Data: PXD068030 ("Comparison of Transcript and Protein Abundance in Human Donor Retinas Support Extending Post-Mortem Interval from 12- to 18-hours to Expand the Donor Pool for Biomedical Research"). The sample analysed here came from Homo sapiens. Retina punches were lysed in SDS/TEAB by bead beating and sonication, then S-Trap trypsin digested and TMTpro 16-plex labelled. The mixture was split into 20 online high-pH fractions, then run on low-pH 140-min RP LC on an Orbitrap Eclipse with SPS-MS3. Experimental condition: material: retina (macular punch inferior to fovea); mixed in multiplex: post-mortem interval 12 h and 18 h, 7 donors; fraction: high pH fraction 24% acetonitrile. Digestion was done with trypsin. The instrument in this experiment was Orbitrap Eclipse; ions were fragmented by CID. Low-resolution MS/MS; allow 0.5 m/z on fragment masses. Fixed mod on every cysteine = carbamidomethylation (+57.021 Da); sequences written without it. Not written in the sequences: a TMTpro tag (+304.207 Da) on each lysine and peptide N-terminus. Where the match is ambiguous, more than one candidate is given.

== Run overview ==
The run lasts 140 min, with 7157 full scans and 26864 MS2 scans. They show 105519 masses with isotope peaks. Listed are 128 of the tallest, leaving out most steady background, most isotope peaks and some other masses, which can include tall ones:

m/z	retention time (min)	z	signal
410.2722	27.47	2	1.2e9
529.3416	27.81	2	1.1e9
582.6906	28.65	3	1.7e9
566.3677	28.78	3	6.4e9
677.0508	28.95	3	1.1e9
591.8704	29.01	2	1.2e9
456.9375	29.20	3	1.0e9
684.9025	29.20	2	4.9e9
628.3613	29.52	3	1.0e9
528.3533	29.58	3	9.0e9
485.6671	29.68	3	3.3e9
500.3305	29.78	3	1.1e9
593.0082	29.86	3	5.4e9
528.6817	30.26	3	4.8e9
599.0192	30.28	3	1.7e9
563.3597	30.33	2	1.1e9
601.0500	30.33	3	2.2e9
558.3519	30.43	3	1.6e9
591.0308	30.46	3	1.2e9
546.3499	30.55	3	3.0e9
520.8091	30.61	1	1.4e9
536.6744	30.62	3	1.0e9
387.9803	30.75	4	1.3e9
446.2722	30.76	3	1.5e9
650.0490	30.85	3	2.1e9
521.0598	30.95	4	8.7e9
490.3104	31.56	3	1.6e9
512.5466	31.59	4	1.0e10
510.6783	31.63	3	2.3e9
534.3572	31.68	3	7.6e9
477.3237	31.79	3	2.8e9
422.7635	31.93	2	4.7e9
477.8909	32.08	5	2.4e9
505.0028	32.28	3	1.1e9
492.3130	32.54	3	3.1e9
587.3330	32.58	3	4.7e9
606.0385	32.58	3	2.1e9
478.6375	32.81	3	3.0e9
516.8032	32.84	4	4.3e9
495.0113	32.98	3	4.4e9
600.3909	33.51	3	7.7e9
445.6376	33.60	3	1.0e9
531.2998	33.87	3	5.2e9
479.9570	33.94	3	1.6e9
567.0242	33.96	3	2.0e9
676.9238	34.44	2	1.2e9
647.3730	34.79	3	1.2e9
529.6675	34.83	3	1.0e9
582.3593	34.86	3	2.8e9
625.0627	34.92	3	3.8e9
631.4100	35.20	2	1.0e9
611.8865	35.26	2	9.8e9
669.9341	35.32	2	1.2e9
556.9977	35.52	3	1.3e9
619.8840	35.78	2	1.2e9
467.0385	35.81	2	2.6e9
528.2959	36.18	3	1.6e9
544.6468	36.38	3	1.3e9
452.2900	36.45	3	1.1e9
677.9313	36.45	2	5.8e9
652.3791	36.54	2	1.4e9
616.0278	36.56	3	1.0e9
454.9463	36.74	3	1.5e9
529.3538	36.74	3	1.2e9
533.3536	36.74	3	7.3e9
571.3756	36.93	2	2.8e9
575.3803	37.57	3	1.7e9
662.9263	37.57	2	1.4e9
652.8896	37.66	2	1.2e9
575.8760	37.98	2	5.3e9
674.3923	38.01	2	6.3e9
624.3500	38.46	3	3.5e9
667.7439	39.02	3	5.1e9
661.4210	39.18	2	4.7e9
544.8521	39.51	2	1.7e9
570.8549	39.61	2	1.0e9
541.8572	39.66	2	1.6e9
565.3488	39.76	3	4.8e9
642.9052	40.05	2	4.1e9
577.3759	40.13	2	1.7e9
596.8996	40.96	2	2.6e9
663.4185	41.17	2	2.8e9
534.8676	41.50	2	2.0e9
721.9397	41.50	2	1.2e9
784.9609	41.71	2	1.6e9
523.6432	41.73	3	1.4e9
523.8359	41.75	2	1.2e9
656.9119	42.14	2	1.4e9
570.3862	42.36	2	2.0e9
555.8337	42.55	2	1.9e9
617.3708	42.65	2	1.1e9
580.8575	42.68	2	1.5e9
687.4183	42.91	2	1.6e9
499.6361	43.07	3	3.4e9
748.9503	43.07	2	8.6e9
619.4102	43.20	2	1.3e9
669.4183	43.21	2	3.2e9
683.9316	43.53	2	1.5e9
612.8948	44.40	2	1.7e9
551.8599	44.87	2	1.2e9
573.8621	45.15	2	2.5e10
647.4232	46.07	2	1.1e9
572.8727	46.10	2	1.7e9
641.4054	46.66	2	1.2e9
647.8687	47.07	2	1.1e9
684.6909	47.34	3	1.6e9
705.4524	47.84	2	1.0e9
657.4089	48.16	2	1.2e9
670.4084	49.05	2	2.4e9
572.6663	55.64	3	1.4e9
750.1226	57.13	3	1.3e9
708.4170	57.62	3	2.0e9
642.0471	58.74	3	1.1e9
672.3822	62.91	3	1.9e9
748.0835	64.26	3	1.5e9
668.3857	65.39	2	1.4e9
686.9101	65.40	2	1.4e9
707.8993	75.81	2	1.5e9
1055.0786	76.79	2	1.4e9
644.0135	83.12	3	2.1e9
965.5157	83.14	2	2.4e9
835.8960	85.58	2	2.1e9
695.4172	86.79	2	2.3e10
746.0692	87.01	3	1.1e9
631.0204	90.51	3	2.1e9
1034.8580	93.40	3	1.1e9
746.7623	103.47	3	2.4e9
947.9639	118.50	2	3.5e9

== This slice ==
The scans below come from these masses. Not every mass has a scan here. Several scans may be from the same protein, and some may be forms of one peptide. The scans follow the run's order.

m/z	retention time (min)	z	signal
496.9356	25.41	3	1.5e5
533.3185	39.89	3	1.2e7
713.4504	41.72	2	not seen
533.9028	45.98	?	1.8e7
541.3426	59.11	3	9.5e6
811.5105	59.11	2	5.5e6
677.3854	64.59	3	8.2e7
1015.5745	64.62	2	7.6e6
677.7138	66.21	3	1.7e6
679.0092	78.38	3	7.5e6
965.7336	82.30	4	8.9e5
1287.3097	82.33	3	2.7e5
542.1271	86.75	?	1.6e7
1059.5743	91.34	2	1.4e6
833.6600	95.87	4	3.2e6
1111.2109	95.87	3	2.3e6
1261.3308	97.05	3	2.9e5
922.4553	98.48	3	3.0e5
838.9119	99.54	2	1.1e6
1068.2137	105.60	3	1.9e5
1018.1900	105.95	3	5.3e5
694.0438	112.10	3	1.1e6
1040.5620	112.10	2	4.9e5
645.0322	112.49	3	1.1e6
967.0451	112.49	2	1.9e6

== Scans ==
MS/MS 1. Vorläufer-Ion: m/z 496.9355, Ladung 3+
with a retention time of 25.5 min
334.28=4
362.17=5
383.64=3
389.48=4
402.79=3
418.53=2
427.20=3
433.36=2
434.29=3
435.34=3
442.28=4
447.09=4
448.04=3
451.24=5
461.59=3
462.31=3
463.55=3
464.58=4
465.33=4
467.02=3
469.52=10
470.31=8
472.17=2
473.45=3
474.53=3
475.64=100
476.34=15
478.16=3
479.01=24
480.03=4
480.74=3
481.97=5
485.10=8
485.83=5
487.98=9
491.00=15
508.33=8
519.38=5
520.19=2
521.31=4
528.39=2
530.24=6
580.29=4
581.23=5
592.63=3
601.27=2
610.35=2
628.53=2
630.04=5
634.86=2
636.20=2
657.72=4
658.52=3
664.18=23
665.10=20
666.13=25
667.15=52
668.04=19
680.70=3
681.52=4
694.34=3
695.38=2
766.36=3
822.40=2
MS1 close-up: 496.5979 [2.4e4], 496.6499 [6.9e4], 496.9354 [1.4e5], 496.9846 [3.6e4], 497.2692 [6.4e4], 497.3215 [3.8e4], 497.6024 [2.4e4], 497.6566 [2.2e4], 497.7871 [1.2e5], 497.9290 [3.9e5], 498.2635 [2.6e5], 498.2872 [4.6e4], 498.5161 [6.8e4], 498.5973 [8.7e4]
Assignment: EM[Oxidation]LQHNQLR
Probability: 95%
Fragment matches: 530.24 is y4, 667.15 is y5, 434.29 is b1, 581.23 is b2, 694.34 is b3, 822.40 is b4, 491.00 is p-H2O+++, 668.04 is y5 isotope

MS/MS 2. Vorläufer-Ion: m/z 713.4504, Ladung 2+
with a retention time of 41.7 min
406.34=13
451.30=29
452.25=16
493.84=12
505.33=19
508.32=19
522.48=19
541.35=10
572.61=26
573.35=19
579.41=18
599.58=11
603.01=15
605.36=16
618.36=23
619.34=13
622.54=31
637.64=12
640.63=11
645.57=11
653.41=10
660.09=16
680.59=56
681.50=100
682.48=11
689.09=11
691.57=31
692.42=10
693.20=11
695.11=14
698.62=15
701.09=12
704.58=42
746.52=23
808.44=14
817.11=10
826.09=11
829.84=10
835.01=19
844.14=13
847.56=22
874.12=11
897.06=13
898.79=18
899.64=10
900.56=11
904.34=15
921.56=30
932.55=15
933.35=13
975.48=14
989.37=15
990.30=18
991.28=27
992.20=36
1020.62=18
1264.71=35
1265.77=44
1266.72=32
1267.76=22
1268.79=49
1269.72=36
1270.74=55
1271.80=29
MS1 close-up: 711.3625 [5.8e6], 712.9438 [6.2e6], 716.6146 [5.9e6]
Assignment: TVLQTAGK
Probability: 99%
Fragment matches: 451.30 is y1, 508.32 is y2, 579.41 is y3, 680.59 is y4, 808.44 is y5, 921.56 is y6, 1020.62 is y7, 406.34 is b1, 505.33 is b2, 618.36 is b3, 746.52 is b4, 847.56 is b5, 975.48 is b7, 900.56 is b6-H2O, 704.58 is p-H2O++

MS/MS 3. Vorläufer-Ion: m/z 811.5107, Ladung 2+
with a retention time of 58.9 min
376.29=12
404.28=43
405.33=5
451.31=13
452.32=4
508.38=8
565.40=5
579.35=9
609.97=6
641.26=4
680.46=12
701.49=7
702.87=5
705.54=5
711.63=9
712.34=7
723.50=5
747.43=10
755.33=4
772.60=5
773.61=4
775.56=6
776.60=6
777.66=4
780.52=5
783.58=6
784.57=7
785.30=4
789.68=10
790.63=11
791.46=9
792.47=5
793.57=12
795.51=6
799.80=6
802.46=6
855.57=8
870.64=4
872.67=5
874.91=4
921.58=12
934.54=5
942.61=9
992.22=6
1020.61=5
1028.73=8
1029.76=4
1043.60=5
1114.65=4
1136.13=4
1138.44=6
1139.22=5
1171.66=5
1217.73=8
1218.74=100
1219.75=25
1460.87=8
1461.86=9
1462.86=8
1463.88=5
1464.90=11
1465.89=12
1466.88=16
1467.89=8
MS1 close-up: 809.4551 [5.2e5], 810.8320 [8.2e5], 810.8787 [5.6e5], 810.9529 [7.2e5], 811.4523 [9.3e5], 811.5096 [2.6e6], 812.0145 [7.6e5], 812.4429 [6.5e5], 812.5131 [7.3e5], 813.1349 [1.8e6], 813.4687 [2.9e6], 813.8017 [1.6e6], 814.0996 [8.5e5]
Compared with scan 2, this peptide measures about 196.12 Da heavier. Shared peaks include scan 2's y1, y2, y3, y4, y6 and y7. Moved by the same mass: that scan's b2 to 701.49 (b4 here), b4 to 942.61 (b6 here), b5 to 1043.60 (b7 here), b7 to 1171.66 (b9 here).
Assignment: VPTVLQTAGK
Probability: 99%
Fragment matches: 451.31 is y1, 508.38 is y2, 579.35 is y3, 680.46 is y4, 921.58 is y6, 1020.61 is y7, 1218.74 is y9, 609.97 is y9++, 404.28 is b1, 701.49 is b4, 942.61 is b6, 1043.60 is b7, 1114.65 is b8, 1171.66 is b9, 376.29 is a1, 405.33 is b1 isotope, 452.32 is y1 isotope, 1219.75 is y9 isotope

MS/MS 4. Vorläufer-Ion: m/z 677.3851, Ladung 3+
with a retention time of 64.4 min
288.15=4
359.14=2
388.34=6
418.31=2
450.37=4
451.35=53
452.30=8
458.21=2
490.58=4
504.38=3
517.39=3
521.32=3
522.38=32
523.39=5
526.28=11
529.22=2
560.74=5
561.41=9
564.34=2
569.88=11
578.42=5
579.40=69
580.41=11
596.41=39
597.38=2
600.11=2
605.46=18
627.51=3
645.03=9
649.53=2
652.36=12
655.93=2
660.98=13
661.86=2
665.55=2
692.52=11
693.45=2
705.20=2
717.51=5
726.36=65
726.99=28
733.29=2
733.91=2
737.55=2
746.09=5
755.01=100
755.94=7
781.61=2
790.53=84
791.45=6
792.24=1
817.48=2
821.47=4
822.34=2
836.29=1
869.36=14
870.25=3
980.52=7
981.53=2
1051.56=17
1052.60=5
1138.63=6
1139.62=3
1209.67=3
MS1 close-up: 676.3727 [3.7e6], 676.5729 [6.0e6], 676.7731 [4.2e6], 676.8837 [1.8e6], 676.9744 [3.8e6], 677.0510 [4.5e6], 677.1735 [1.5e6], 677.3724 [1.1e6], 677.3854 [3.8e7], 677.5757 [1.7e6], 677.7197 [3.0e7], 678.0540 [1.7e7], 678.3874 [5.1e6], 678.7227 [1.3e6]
Assignment: LVADNYASAELGAK
Probability: 99%
Fragment matches: 451.35 is y1, 522.38 is y2, 579.40 is y3, 692.52 is y4, 821.47 is y5, 418.31 is b1, 517.39 is b2, 817.48 is b5, 980.52 is b6, 1051.56 is b7, 1138.63 is b8, 569.88 is b8++, 1209.67 is b9, 605.46 is b9++, 726.36 is b11++, 755.01 is b12++, 790.53 is b13++, 504.38 is y2-H2O, 561.41 is y3-H2O, 596.41 is b9-H2O++, 660.98 is b10-H2O++, 717.51 is b11-H2O++, 526.28 is b7++ or y8++, 452.30 is y1 isotope, 523.39 is y2 isotope, 580.41 is y3 isotope, 693.45 is y4 isotope, 822.34 is y5 isotope, 981.53 is b6 isotope, 1052.60 is b7 isotope, 1139.62 is b8 isotope

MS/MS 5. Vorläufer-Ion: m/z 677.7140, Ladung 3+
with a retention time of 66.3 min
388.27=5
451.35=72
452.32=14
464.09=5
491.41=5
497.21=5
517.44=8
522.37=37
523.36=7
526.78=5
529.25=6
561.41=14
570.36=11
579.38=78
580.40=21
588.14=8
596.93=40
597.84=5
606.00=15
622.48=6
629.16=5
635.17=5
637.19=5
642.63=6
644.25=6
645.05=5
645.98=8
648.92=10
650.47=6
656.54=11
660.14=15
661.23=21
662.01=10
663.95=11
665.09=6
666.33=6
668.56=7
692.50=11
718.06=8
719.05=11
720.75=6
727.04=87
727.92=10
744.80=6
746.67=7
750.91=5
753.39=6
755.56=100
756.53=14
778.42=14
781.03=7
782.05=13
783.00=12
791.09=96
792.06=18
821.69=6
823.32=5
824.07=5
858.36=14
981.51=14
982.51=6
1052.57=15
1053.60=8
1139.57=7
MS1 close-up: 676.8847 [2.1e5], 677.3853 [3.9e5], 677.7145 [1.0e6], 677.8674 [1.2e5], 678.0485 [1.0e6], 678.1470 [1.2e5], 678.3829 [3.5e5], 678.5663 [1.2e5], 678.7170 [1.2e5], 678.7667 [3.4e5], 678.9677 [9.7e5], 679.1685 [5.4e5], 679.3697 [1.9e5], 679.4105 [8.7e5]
Against scan 4, the neutral mass is about 0.99 Da heavier. Shared peaks include scan 4's b2, y1, y2, y3 and y4.
Assignment: LVADN[Deamidated]YASAELGAK
Probability: 95%
Fragment matches: 451.35 is y1, 522.37 is y2, 579.38 is y3, 692.50 is y4, 517.44 is b2, 981.51 is b6, 1052.57 is b7, 526.78 is b7++, 1139.57 is b8, 606.00 is b9++, 727.04 is b11++, 755.56 is b12++, 791.09 is b13++, 596.93 is b9-H2O++, 718.06 is b11-H2O++, 782.05 is b13-H2O++, 561.41 is y3-H2O or b8-H2O++, 570.36 is b8++ or b3-H2O, 452.32 is y1 isotope, 523.36 is y2 isotope, 580.40 is y3 isotope, 982.51 is b6 isotope, 1053.60 is b7 isotope

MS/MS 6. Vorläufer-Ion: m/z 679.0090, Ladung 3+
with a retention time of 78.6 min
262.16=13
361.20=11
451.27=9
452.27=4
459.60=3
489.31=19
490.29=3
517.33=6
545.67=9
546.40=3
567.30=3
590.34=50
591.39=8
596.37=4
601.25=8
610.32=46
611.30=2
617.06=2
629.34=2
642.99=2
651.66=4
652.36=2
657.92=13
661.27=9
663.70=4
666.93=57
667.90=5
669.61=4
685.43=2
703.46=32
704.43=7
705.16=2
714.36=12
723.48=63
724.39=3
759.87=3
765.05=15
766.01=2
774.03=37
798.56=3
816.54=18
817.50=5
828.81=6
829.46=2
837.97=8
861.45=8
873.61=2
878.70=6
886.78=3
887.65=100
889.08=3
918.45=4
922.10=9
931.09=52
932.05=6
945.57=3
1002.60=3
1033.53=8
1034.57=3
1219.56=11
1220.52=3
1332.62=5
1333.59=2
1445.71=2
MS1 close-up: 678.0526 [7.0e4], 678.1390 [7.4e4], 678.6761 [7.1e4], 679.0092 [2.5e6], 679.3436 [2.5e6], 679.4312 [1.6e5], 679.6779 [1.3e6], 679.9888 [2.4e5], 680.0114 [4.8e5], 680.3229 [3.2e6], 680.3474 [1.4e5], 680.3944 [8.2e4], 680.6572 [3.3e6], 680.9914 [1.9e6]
Assignment: FDM[Oxidation]FGDGELLTQVSR
Probability: 99%
Fragment matches: 262.16 is y2, 361.20 is y3, 489.31 is y4, 590.34 is y5, 703.46 is y6, 816.54 is y7, 945.57 is y8, 1002.60 is y9, 661.27 is y12++, 567.30 is b2, 714.36 is b3, 861.45 is b4, 918.45 is b5, 1033.53 is b6, 545.67 is b7++, 1219.56 is b8, 610.32 is b8++, 1332.62 is b9, 666.93 is b9++, 1445.71 is b10, 723.48 is b10++, 774.03 is b11++, 837.97 is b12++, 887.65 is b13++, 931.09 is b14++, 685.43 is y6-H2O, 798.56 is y7-H2O, 652.36 is y12-H2O++, 601.25 is b8-H2O++, 657.92 is b9-H2O++, 765.05 is b11-H2O++, 922.10 is b14-H2O++, 490.29 is y4 isotope, 591.39 is y5 isotope, 704.43 is y6 isotope, 817.50 is y7 isotope, 1034.57 is b6 isotope, 1220.52 is b8 isotope, 1333.59 is b9 isotope

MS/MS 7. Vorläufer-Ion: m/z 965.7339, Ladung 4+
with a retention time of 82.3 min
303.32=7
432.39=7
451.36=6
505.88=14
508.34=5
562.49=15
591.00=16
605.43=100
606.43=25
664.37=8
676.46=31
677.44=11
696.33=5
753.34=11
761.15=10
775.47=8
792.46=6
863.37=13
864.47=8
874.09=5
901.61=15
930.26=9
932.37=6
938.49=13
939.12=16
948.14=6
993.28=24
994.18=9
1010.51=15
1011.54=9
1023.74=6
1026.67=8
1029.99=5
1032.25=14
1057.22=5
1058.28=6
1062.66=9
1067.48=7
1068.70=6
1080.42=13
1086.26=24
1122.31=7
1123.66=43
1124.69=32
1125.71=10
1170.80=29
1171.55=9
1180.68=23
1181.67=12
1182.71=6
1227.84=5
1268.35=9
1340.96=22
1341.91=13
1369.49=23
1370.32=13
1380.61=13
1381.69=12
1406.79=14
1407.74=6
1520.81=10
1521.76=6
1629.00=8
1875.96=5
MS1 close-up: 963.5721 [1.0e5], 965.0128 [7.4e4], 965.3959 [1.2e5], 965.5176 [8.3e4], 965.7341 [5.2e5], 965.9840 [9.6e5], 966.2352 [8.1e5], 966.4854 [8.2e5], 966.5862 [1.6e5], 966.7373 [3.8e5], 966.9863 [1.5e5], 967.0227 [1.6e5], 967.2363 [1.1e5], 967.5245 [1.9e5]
Assignment: NSSAQAFLGPENPEEPYLDGINYNCVAPGK
Probability: 99%
Fragment matches: 451.36 is y1, 508.34 is y2, 605.43 is y3, 303.32 is y3++, 676.46 is y4, 775.47 is y5, 993.28 is y15++, 1122.31 is y17++, 1170.80 is y18++, 1227.84 is y19++, 1340.96 is y21++, 1369.49 is y22++, 664.37 is b4, 792.46 is b5, 432.39 is b6++, 1010.51 is b7, 505.88 is b7++, 1123.66 is b8, 562.49 is b8++, 1180.68 is b9, 591.00 is b9++, 1406.79 is b11, 1520.81 is b12, 761.15 is b12++, 874.09 is b14++, 1875.96 is b15, 938.49 is b15++, 863.37 is b6 or y13++, 606.43 is y3 isotope, 677.44 is y4 isotope, 1011.54 is b7 isotope, 1124.69 is b8 isotope, 1181.67 is b9 isotope, 1407.74 is b11 isotope, 1521.76 is b12 isotope

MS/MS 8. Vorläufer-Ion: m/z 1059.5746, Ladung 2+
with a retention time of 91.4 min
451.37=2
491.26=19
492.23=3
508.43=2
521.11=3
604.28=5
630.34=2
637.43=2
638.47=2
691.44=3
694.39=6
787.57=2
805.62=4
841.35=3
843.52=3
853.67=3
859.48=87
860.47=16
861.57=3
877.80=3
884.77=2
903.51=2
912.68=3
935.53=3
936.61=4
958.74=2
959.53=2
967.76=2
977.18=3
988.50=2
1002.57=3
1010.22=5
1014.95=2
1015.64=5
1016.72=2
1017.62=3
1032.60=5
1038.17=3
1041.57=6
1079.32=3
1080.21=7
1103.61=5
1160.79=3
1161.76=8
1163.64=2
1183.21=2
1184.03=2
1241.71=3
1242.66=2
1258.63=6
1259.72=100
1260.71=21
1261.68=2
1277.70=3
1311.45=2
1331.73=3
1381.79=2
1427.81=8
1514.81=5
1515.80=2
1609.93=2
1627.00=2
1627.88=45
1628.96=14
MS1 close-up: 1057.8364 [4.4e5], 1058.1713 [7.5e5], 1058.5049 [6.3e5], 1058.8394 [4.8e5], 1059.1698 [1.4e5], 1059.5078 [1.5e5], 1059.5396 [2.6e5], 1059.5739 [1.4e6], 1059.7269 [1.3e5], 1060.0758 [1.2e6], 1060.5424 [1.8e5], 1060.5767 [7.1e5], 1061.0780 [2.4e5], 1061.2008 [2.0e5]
Assignment: ASGPGLNTTGVPASLPVEF
Probability: 90%
Fragment matches: 491.26 is y4, 604.28 is y5, 691.44 is y6, 859.48 is y8, 1015.64 is y10, 1331.73 is y13, 787.57 is b6, 1002.57 is b8, 1103.61 is b9, 1259.72 is b11, 1427.81 is b13, 1514.81 is b14, 1627.88 is b15, 1241.71 is b11-H2O, 1609.93 is b15-H2O, 860.47 is y8 isotope, 1016.72 is y10 isotope, 1260.71 is b11 isotope, 1515.80 is b14 isotope, 1628.96 is b15 isotope

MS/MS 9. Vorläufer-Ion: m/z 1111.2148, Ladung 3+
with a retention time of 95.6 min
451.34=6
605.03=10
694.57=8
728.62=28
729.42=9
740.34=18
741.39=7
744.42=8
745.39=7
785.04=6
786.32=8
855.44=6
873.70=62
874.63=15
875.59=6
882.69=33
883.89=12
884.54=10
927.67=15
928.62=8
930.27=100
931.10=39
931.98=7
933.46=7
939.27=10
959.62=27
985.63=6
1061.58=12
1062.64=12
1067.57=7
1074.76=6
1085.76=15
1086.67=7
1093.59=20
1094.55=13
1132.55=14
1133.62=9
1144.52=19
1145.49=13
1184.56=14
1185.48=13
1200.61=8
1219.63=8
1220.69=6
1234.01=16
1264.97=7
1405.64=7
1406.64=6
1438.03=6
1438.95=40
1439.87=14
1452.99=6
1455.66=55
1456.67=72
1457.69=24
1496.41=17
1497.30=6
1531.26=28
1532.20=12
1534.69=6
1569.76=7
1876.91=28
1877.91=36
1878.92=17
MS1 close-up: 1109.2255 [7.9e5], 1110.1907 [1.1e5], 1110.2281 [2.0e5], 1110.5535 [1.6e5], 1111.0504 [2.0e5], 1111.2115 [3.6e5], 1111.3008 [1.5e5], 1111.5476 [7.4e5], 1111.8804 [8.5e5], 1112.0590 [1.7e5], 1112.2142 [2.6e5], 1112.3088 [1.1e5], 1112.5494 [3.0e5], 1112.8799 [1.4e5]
Assignment: VEEVNWASWEQTLPTLCEDPSGAGVPR
Probability: 90%
Fragment matches: 740.34 is y8, 855.44 is y9, 1144.52 is y11, 1455.66 is y14, 728.62 is y14++, 785.04 is y15++, 1061.58 is b6, 1132.55 is b7, 1219.63 is b8, 1405.64 is b9, 1534.69 is b10, 882.69 is b12++, 1876.91 is b13, 939.27 is b13++, 744.42 is b4-NH3, 930.27 is b13-H2O++, 1085.76 is b16-H2O++, 741.39 is y8 isotope, 1133.62 is b7 isotope, 1145.49 is y11 isotope, 1220.69 is b8 isotope, 1406.64 is b9 isotope, 1877.91 is b13 isotope

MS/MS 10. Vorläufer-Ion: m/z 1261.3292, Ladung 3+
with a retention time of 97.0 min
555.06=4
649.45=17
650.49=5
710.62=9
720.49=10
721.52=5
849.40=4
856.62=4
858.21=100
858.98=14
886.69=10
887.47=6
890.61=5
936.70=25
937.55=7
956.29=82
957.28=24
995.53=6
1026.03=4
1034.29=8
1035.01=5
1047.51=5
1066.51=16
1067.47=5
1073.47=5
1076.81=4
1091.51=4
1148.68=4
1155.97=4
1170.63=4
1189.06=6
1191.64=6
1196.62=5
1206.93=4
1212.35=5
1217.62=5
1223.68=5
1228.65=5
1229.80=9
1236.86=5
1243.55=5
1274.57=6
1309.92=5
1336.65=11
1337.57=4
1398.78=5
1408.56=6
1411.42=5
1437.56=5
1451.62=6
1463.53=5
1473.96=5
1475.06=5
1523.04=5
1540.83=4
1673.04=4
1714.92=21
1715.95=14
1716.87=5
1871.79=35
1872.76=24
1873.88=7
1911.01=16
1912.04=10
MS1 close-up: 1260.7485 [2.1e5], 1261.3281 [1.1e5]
Assignment: EEGPYEVEVTYDGVPVPGSPFPLEAVAPTK
Probability: 90%
Fragment matches: 649.45 is y3, 720.49 is y4, 890.61 is y6, 1229.80 is y9, 1473.96 is y11, 1714.92 is y14, 858.21 is y14++, 1911.01 is y16, 956.29 is y16++, 1034.29 is y18++, 1223.68 is y21++, 1336.65 is b9, 1871.79 is b14, 936.70 is b14++, 650.49 is y3 isotope, 721.52 is y4 isotope, 1337.57 is b9 isotope, 1475.06 is y11 isotope, 1872.76 is b14 isotope, 1912.04 is y16 isotope

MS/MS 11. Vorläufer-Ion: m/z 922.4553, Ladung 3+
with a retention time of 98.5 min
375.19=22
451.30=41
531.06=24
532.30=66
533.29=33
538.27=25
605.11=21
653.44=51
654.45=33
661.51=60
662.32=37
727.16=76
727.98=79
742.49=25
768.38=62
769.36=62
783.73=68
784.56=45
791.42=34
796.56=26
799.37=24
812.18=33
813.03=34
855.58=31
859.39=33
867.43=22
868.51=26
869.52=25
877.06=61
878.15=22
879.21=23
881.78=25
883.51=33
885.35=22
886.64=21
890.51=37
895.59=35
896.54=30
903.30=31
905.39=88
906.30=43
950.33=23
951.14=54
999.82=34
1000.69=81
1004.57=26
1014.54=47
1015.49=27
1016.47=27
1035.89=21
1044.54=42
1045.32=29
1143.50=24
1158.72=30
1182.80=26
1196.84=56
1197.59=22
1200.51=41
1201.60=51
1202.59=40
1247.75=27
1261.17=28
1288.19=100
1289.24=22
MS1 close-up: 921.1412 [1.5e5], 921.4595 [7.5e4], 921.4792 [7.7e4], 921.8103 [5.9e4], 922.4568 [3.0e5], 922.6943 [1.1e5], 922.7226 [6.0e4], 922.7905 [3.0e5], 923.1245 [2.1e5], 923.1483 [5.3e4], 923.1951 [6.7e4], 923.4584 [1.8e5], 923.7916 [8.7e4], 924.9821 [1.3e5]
Assignment: AGVPM[Oxidation]EVM[Oxidation]GLMLGEFVDDYTVR
Probability: 90%
Close rivals: AGVPM[Oxidation]EVMGLM[Oxidation]LGEFVDDYTVR 10%
The site of the modification is ambiguous.
Fragment matches, taking the likeliest candidate: 375.19 is y3, 538.27 is y4, 653.44 is y5, 768.38 is y6, 867.43 is y7, 1014.54 is y8, 1143.50 is y9, 1200.51 is y10, 881.78 is y15++, 532.30 is b3, 905.39 is b6, 1004.57 is b7, 727.16 is b11++, 783.73 is b12++, 812.18 is b13++, 950.33 is b15++, 999.82 is b16++, 799.37 is y14-NH3++ or y14-H2O++, 906.30 is b6 isotope, 1015.49 is y8 isotope

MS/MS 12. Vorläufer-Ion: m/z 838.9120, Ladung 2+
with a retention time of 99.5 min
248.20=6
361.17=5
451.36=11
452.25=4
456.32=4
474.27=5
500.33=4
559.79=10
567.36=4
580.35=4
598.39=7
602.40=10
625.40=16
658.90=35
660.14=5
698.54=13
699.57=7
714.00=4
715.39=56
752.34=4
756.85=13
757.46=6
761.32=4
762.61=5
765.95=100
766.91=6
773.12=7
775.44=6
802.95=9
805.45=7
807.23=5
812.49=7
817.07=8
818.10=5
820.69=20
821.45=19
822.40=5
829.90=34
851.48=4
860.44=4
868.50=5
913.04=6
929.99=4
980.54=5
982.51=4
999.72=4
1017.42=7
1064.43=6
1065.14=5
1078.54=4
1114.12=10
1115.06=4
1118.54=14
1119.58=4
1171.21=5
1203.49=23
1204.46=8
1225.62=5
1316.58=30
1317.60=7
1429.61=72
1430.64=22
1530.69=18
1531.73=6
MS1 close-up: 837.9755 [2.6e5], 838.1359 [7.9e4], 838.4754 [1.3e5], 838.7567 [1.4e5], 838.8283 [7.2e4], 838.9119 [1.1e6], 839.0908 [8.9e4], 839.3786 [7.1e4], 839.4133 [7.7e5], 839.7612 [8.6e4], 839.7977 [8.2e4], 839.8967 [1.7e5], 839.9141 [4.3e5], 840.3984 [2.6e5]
Assignment: FDMFGDGELLTQ
Probability: 99%
Fragment matches: 248.20 is y2, 361.17 is y3, 474.27 is y4, 775.44 is y7, 1225.62 is y11, 452.25 is b1, 567.36 is b2, 1017.42 is b6, 1203.49 is b8, 1316.58 is b9, 1429.61 is b10, 1530.69 is b11, 456.32 is y4-H2O, 757.46 is y7-H2O, 829.90 is p-H2O++, 1204.46 is b8 isotope, 1317.60 is b9 isotope, 1430.64 is b10 isotope, 1531.73 is b11 isotope

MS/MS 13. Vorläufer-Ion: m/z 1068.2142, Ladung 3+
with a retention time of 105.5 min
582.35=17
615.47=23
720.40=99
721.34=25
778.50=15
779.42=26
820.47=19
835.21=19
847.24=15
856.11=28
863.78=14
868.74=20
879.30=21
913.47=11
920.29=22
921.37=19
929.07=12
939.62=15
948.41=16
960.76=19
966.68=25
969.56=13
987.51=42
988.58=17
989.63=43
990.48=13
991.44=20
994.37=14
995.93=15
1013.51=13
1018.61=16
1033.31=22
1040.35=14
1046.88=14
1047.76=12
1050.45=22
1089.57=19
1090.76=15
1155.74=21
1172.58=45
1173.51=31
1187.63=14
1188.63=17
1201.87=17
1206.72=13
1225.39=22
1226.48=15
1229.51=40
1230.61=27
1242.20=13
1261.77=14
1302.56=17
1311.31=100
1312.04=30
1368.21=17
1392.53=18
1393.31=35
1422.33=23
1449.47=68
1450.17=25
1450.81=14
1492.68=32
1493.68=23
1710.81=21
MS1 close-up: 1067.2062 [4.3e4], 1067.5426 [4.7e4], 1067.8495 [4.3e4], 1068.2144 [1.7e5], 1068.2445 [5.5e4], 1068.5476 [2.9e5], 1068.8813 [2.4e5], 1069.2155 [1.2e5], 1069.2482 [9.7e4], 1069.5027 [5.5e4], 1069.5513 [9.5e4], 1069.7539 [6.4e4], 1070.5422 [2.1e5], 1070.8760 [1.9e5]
Assignment: LGGGMPGLGQGPPTDAPAVDTAEQVYISSL
Probability: 60%
Fragment matches: 582.35 is y5, 1225.39 is y11, 1492.68 is y14, 720.40 is b5, 987.51 is b8, 1172.58 is b10, 1229.51 is b11, 820.47 is b15++, 1710.81 is b16, 856.11 is b16++, 989.63 is b19++, 1046.88 is b20++, 1261.77 is b24++, 1311.31 is b25++, 1449.47 is b27++, 991.44 is y9-H2O, 969.56 is b8-H2O, 1188.63 is b23-H2O++, 721.34 is b5 isotope, 988.58 is b8 isotope, 1173.51 is b10 isotope, 1226.48 is y11 isotope, 1230.61 is b11 isotope, 1493.68 is y14 isotope

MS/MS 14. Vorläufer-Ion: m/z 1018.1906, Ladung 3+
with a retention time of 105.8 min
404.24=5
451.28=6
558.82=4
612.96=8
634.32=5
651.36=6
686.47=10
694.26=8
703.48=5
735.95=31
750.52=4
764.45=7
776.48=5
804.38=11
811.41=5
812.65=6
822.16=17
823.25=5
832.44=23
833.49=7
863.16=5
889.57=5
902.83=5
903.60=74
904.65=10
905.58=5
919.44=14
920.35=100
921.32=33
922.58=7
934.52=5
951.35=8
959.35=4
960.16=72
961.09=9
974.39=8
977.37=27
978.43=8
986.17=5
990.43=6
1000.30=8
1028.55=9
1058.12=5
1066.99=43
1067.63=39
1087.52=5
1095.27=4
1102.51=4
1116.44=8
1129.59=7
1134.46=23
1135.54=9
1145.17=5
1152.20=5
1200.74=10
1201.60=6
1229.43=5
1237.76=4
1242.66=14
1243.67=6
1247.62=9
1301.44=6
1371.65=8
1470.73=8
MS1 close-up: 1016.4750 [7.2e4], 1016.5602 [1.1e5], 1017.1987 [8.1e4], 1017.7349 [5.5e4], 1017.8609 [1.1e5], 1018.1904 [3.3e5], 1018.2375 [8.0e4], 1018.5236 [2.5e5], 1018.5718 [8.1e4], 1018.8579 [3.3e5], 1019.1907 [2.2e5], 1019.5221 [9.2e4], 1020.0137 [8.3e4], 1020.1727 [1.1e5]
Assignment: GIDIEPVTLEVGDYILTPEMCVER
Probability: 99%
Fragment matches: 694.26 is y5, 920.35 is y7, 1134.46 is y9, 1247.62 is y10, 703.48 is b4, 832.44 is b5, 1028.55 is b7, 1129.59 is b8, 1242.66 is b9, 1371.65 is b10, 686.47 is b10++, 1470.73 is b11, 735.95 is b11++, 764.45 is b12++, 822.16 is b13++, 903.60 is b14++, 960.16 is b15++, 1066.99 is b17++, 1116.44 is y9-H2O, 1058.12 is b17-H2O++, 804.38 is a5, 833.49 is b5 isotope, 921.32 is y7 isotope, 1135.54 is y9 isotope, 1243.67 is b9 isotope

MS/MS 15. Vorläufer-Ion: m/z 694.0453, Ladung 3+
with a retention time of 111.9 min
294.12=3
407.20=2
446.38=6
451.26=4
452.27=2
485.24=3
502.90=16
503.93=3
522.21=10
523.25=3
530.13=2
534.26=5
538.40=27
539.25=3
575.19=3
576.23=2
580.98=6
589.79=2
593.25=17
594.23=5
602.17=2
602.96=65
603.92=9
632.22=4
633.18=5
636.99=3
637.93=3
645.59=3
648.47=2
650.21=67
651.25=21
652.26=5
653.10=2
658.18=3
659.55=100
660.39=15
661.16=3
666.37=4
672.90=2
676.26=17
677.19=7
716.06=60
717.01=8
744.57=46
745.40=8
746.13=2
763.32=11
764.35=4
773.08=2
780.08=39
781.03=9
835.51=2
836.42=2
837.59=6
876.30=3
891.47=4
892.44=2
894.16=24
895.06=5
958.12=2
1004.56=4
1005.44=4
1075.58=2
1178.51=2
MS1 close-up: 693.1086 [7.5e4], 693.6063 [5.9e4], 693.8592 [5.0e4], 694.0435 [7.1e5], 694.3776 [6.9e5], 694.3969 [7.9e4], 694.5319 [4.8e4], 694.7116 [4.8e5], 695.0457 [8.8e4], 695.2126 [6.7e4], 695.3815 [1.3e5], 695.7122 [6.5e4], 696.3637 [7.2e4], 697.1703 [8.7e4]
Assignment: VTSEVALAEILGADLQM[Oxidation]
Probability: 99%
Fragment matches: 294.12 is y2, 407.20 is y3, 522.21 is y4, 593.25 is y5, 650.21 is y6, 763.32 is y7, 876.30 is y8, 1005.44 is y9, 891.47 is b6, 1004.56 is b7, 502.90 is b7++, 1075.58 is b8, 538.40 is b8++, 602.96 is b9++, 659.55 is b10++, 716.06 is b11++, 744.57 is b12++, 780.08 is b13++, 837.59 is b14++, 894.16 is b15++, 575.19 is y5-H2O, 632.22 is y6-H2O, 523.25 is y4 isotope, 594.23 is y5 isotope, 651.25 is y6 isotope, 764.35 is y7 isotope, 892.44 is b6 isotope

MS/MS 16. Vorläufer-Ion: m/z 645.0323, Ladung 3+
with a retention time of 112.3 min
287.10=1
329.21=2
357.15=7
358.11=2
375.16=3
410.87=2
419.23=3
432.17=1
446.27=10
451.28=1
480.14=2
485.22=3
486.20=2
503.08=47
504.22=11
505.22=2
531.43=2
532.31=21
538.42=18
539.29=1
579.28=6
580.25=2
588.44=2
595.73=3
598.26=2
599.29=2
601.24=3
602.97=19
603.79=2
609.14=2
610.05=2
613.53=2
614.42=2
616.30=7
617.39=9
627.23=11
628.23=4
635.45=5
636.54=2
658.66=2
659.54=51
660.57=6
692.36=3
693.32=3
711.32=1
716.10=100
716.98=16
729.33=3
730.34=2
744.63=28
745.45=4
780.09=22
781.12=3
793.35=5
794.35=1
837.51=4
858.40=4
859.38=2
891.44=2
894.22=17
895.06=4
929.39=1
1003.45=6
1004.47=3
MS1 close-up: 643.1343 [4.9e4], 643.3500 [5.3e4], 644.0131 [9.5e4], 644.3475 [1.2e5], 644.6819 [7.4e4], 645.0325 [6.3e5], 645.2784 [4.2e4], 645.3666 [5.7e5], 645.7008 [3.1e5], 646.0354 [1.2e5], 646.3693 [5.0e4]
Against scan 15, the neutral mass is about 147.04 Da lighter. The peaks in common include that scan's b8++, b9++, b10++, b11++, b12++, b13++, b14++ and b15++. Shifted by that mass: scan 15's y4 to 375.16 (y3 here), y5 to 446.27 (y4 here), y6 to 503.08 (y5 here), y7 to 616.30 (y6 here), y8 to 729.33 (y7 here).
Assignment: VTSEVALAEILGADLQ
Probability: 90%
Fragment matches: 375.16 is y3, 446.27 is y4, 503.08 is y5, 616.30 is y6, 729.33 is y7, 858.40 is y8, 891.44 is b6, 538.42 is b8++, 602.97 is b9++, 659.54 is b10++, 716.10 is b11++, 744.63 is b12++, 780.09 is b13++, 837.51 is b14++, 894.22 is b15++, 357.15 is y3-H2O, 485.22 is y5-H2O, 358.11 is y3-H2O isotope, 486.20 is y5-H2O isotope, 504.22 is y5 isotope, 730.34 is y7 isotope, 859.38 is y8 isotope

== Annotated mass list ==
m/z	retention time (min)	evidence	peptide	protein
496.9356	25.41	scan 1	EM[Oxidation]LQHNQLR	RBP3
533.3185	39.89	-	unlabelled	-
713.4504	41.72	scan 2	TVLQTAGK	RBP3
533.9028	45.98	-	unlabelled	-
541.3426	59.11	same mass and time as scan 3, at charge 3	VPTVLQTAGK	RBP3
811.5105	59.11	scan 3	VPTVLQTAGK	RBP3
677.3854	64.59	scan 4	LVADNYASAELGAK	RBP3
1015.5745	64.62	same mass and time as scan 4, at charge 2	LVADNYASAELGAK	RBP3
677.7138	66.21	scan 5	LVADN[Deamidated]YASAELGAK	RBP3
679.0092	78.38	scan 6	FDM[Oxidation]FGDGELLTQVSR	RBP3
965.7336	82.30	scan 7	NSSAQAFLGPENPEEPYLDGINYNCVAPGK	SMC1A
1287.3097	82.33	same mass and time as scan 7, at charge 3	NSSAQAFLGPENPEEPYLDGINYNCVAPGK	SMC1A
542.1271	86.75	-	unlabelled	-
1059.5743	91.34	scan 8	ASGPGLNTTGVPASLPVEF	FLNA
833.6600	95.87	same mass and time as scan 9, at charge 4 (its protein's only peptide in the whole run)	VEEVNWASWEQTLPTLCEDPSGAGVPR	TRPV2 (rests on one peptide)
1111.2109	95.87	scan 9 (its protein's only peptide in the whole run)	VEEVNWASWEQTLPTLCEDPSGAGVPR	TRPV2 (rests on one peptide)
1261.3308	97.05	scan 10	EEGPYEVEVTYDGVPVPGSPFPLEAVAPTK	FLNA
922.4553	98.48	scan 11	AGVPM[Oxidation]EVM[Oxidation]GLMLGEFVDDYTVR (site uncertain)	PSMD14
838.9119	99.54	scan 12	FDMFGDGELLTQ	RBP3
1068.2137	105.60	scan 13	LGGGMPGLGQGPPTDAPAVDTAEQVYISSL (uncertain)	PSMD14, if the peptide is right
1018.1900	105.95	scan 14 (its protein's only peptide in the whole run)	GIDIEPVTLEVGDYILTPEMCVER	ERCC4 (rests on one peptide)
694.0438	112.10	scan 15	VTSEVALAEILGADLQM[Oxidation]	RBP3
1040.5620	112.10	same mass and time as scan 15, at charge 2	VTSEVALAEILGADLQM[Oxidation]	RBP3
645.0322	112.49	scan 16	VTSEVALAEILGADLQ	RBP3
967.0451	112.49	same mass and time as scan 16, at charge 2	VTSEVALAEILGADLQ	RBP3

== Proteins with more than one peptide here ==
- Scans 1, 2, 3, 4, 5, 6, 12, 15 and 16: 8 peptides of Retinol-binding protein 3 (RBP3, P10745). These scans cover residues 937-960, 975-991, 1047-1061 and 1228-1236 of its 1247 residues.
- Scans 8 and 10: 2 peptides of Filamin-A (FLNA, P21333). These scans cover residues 1037-1066 and 1550-1568 of its 2647 residues.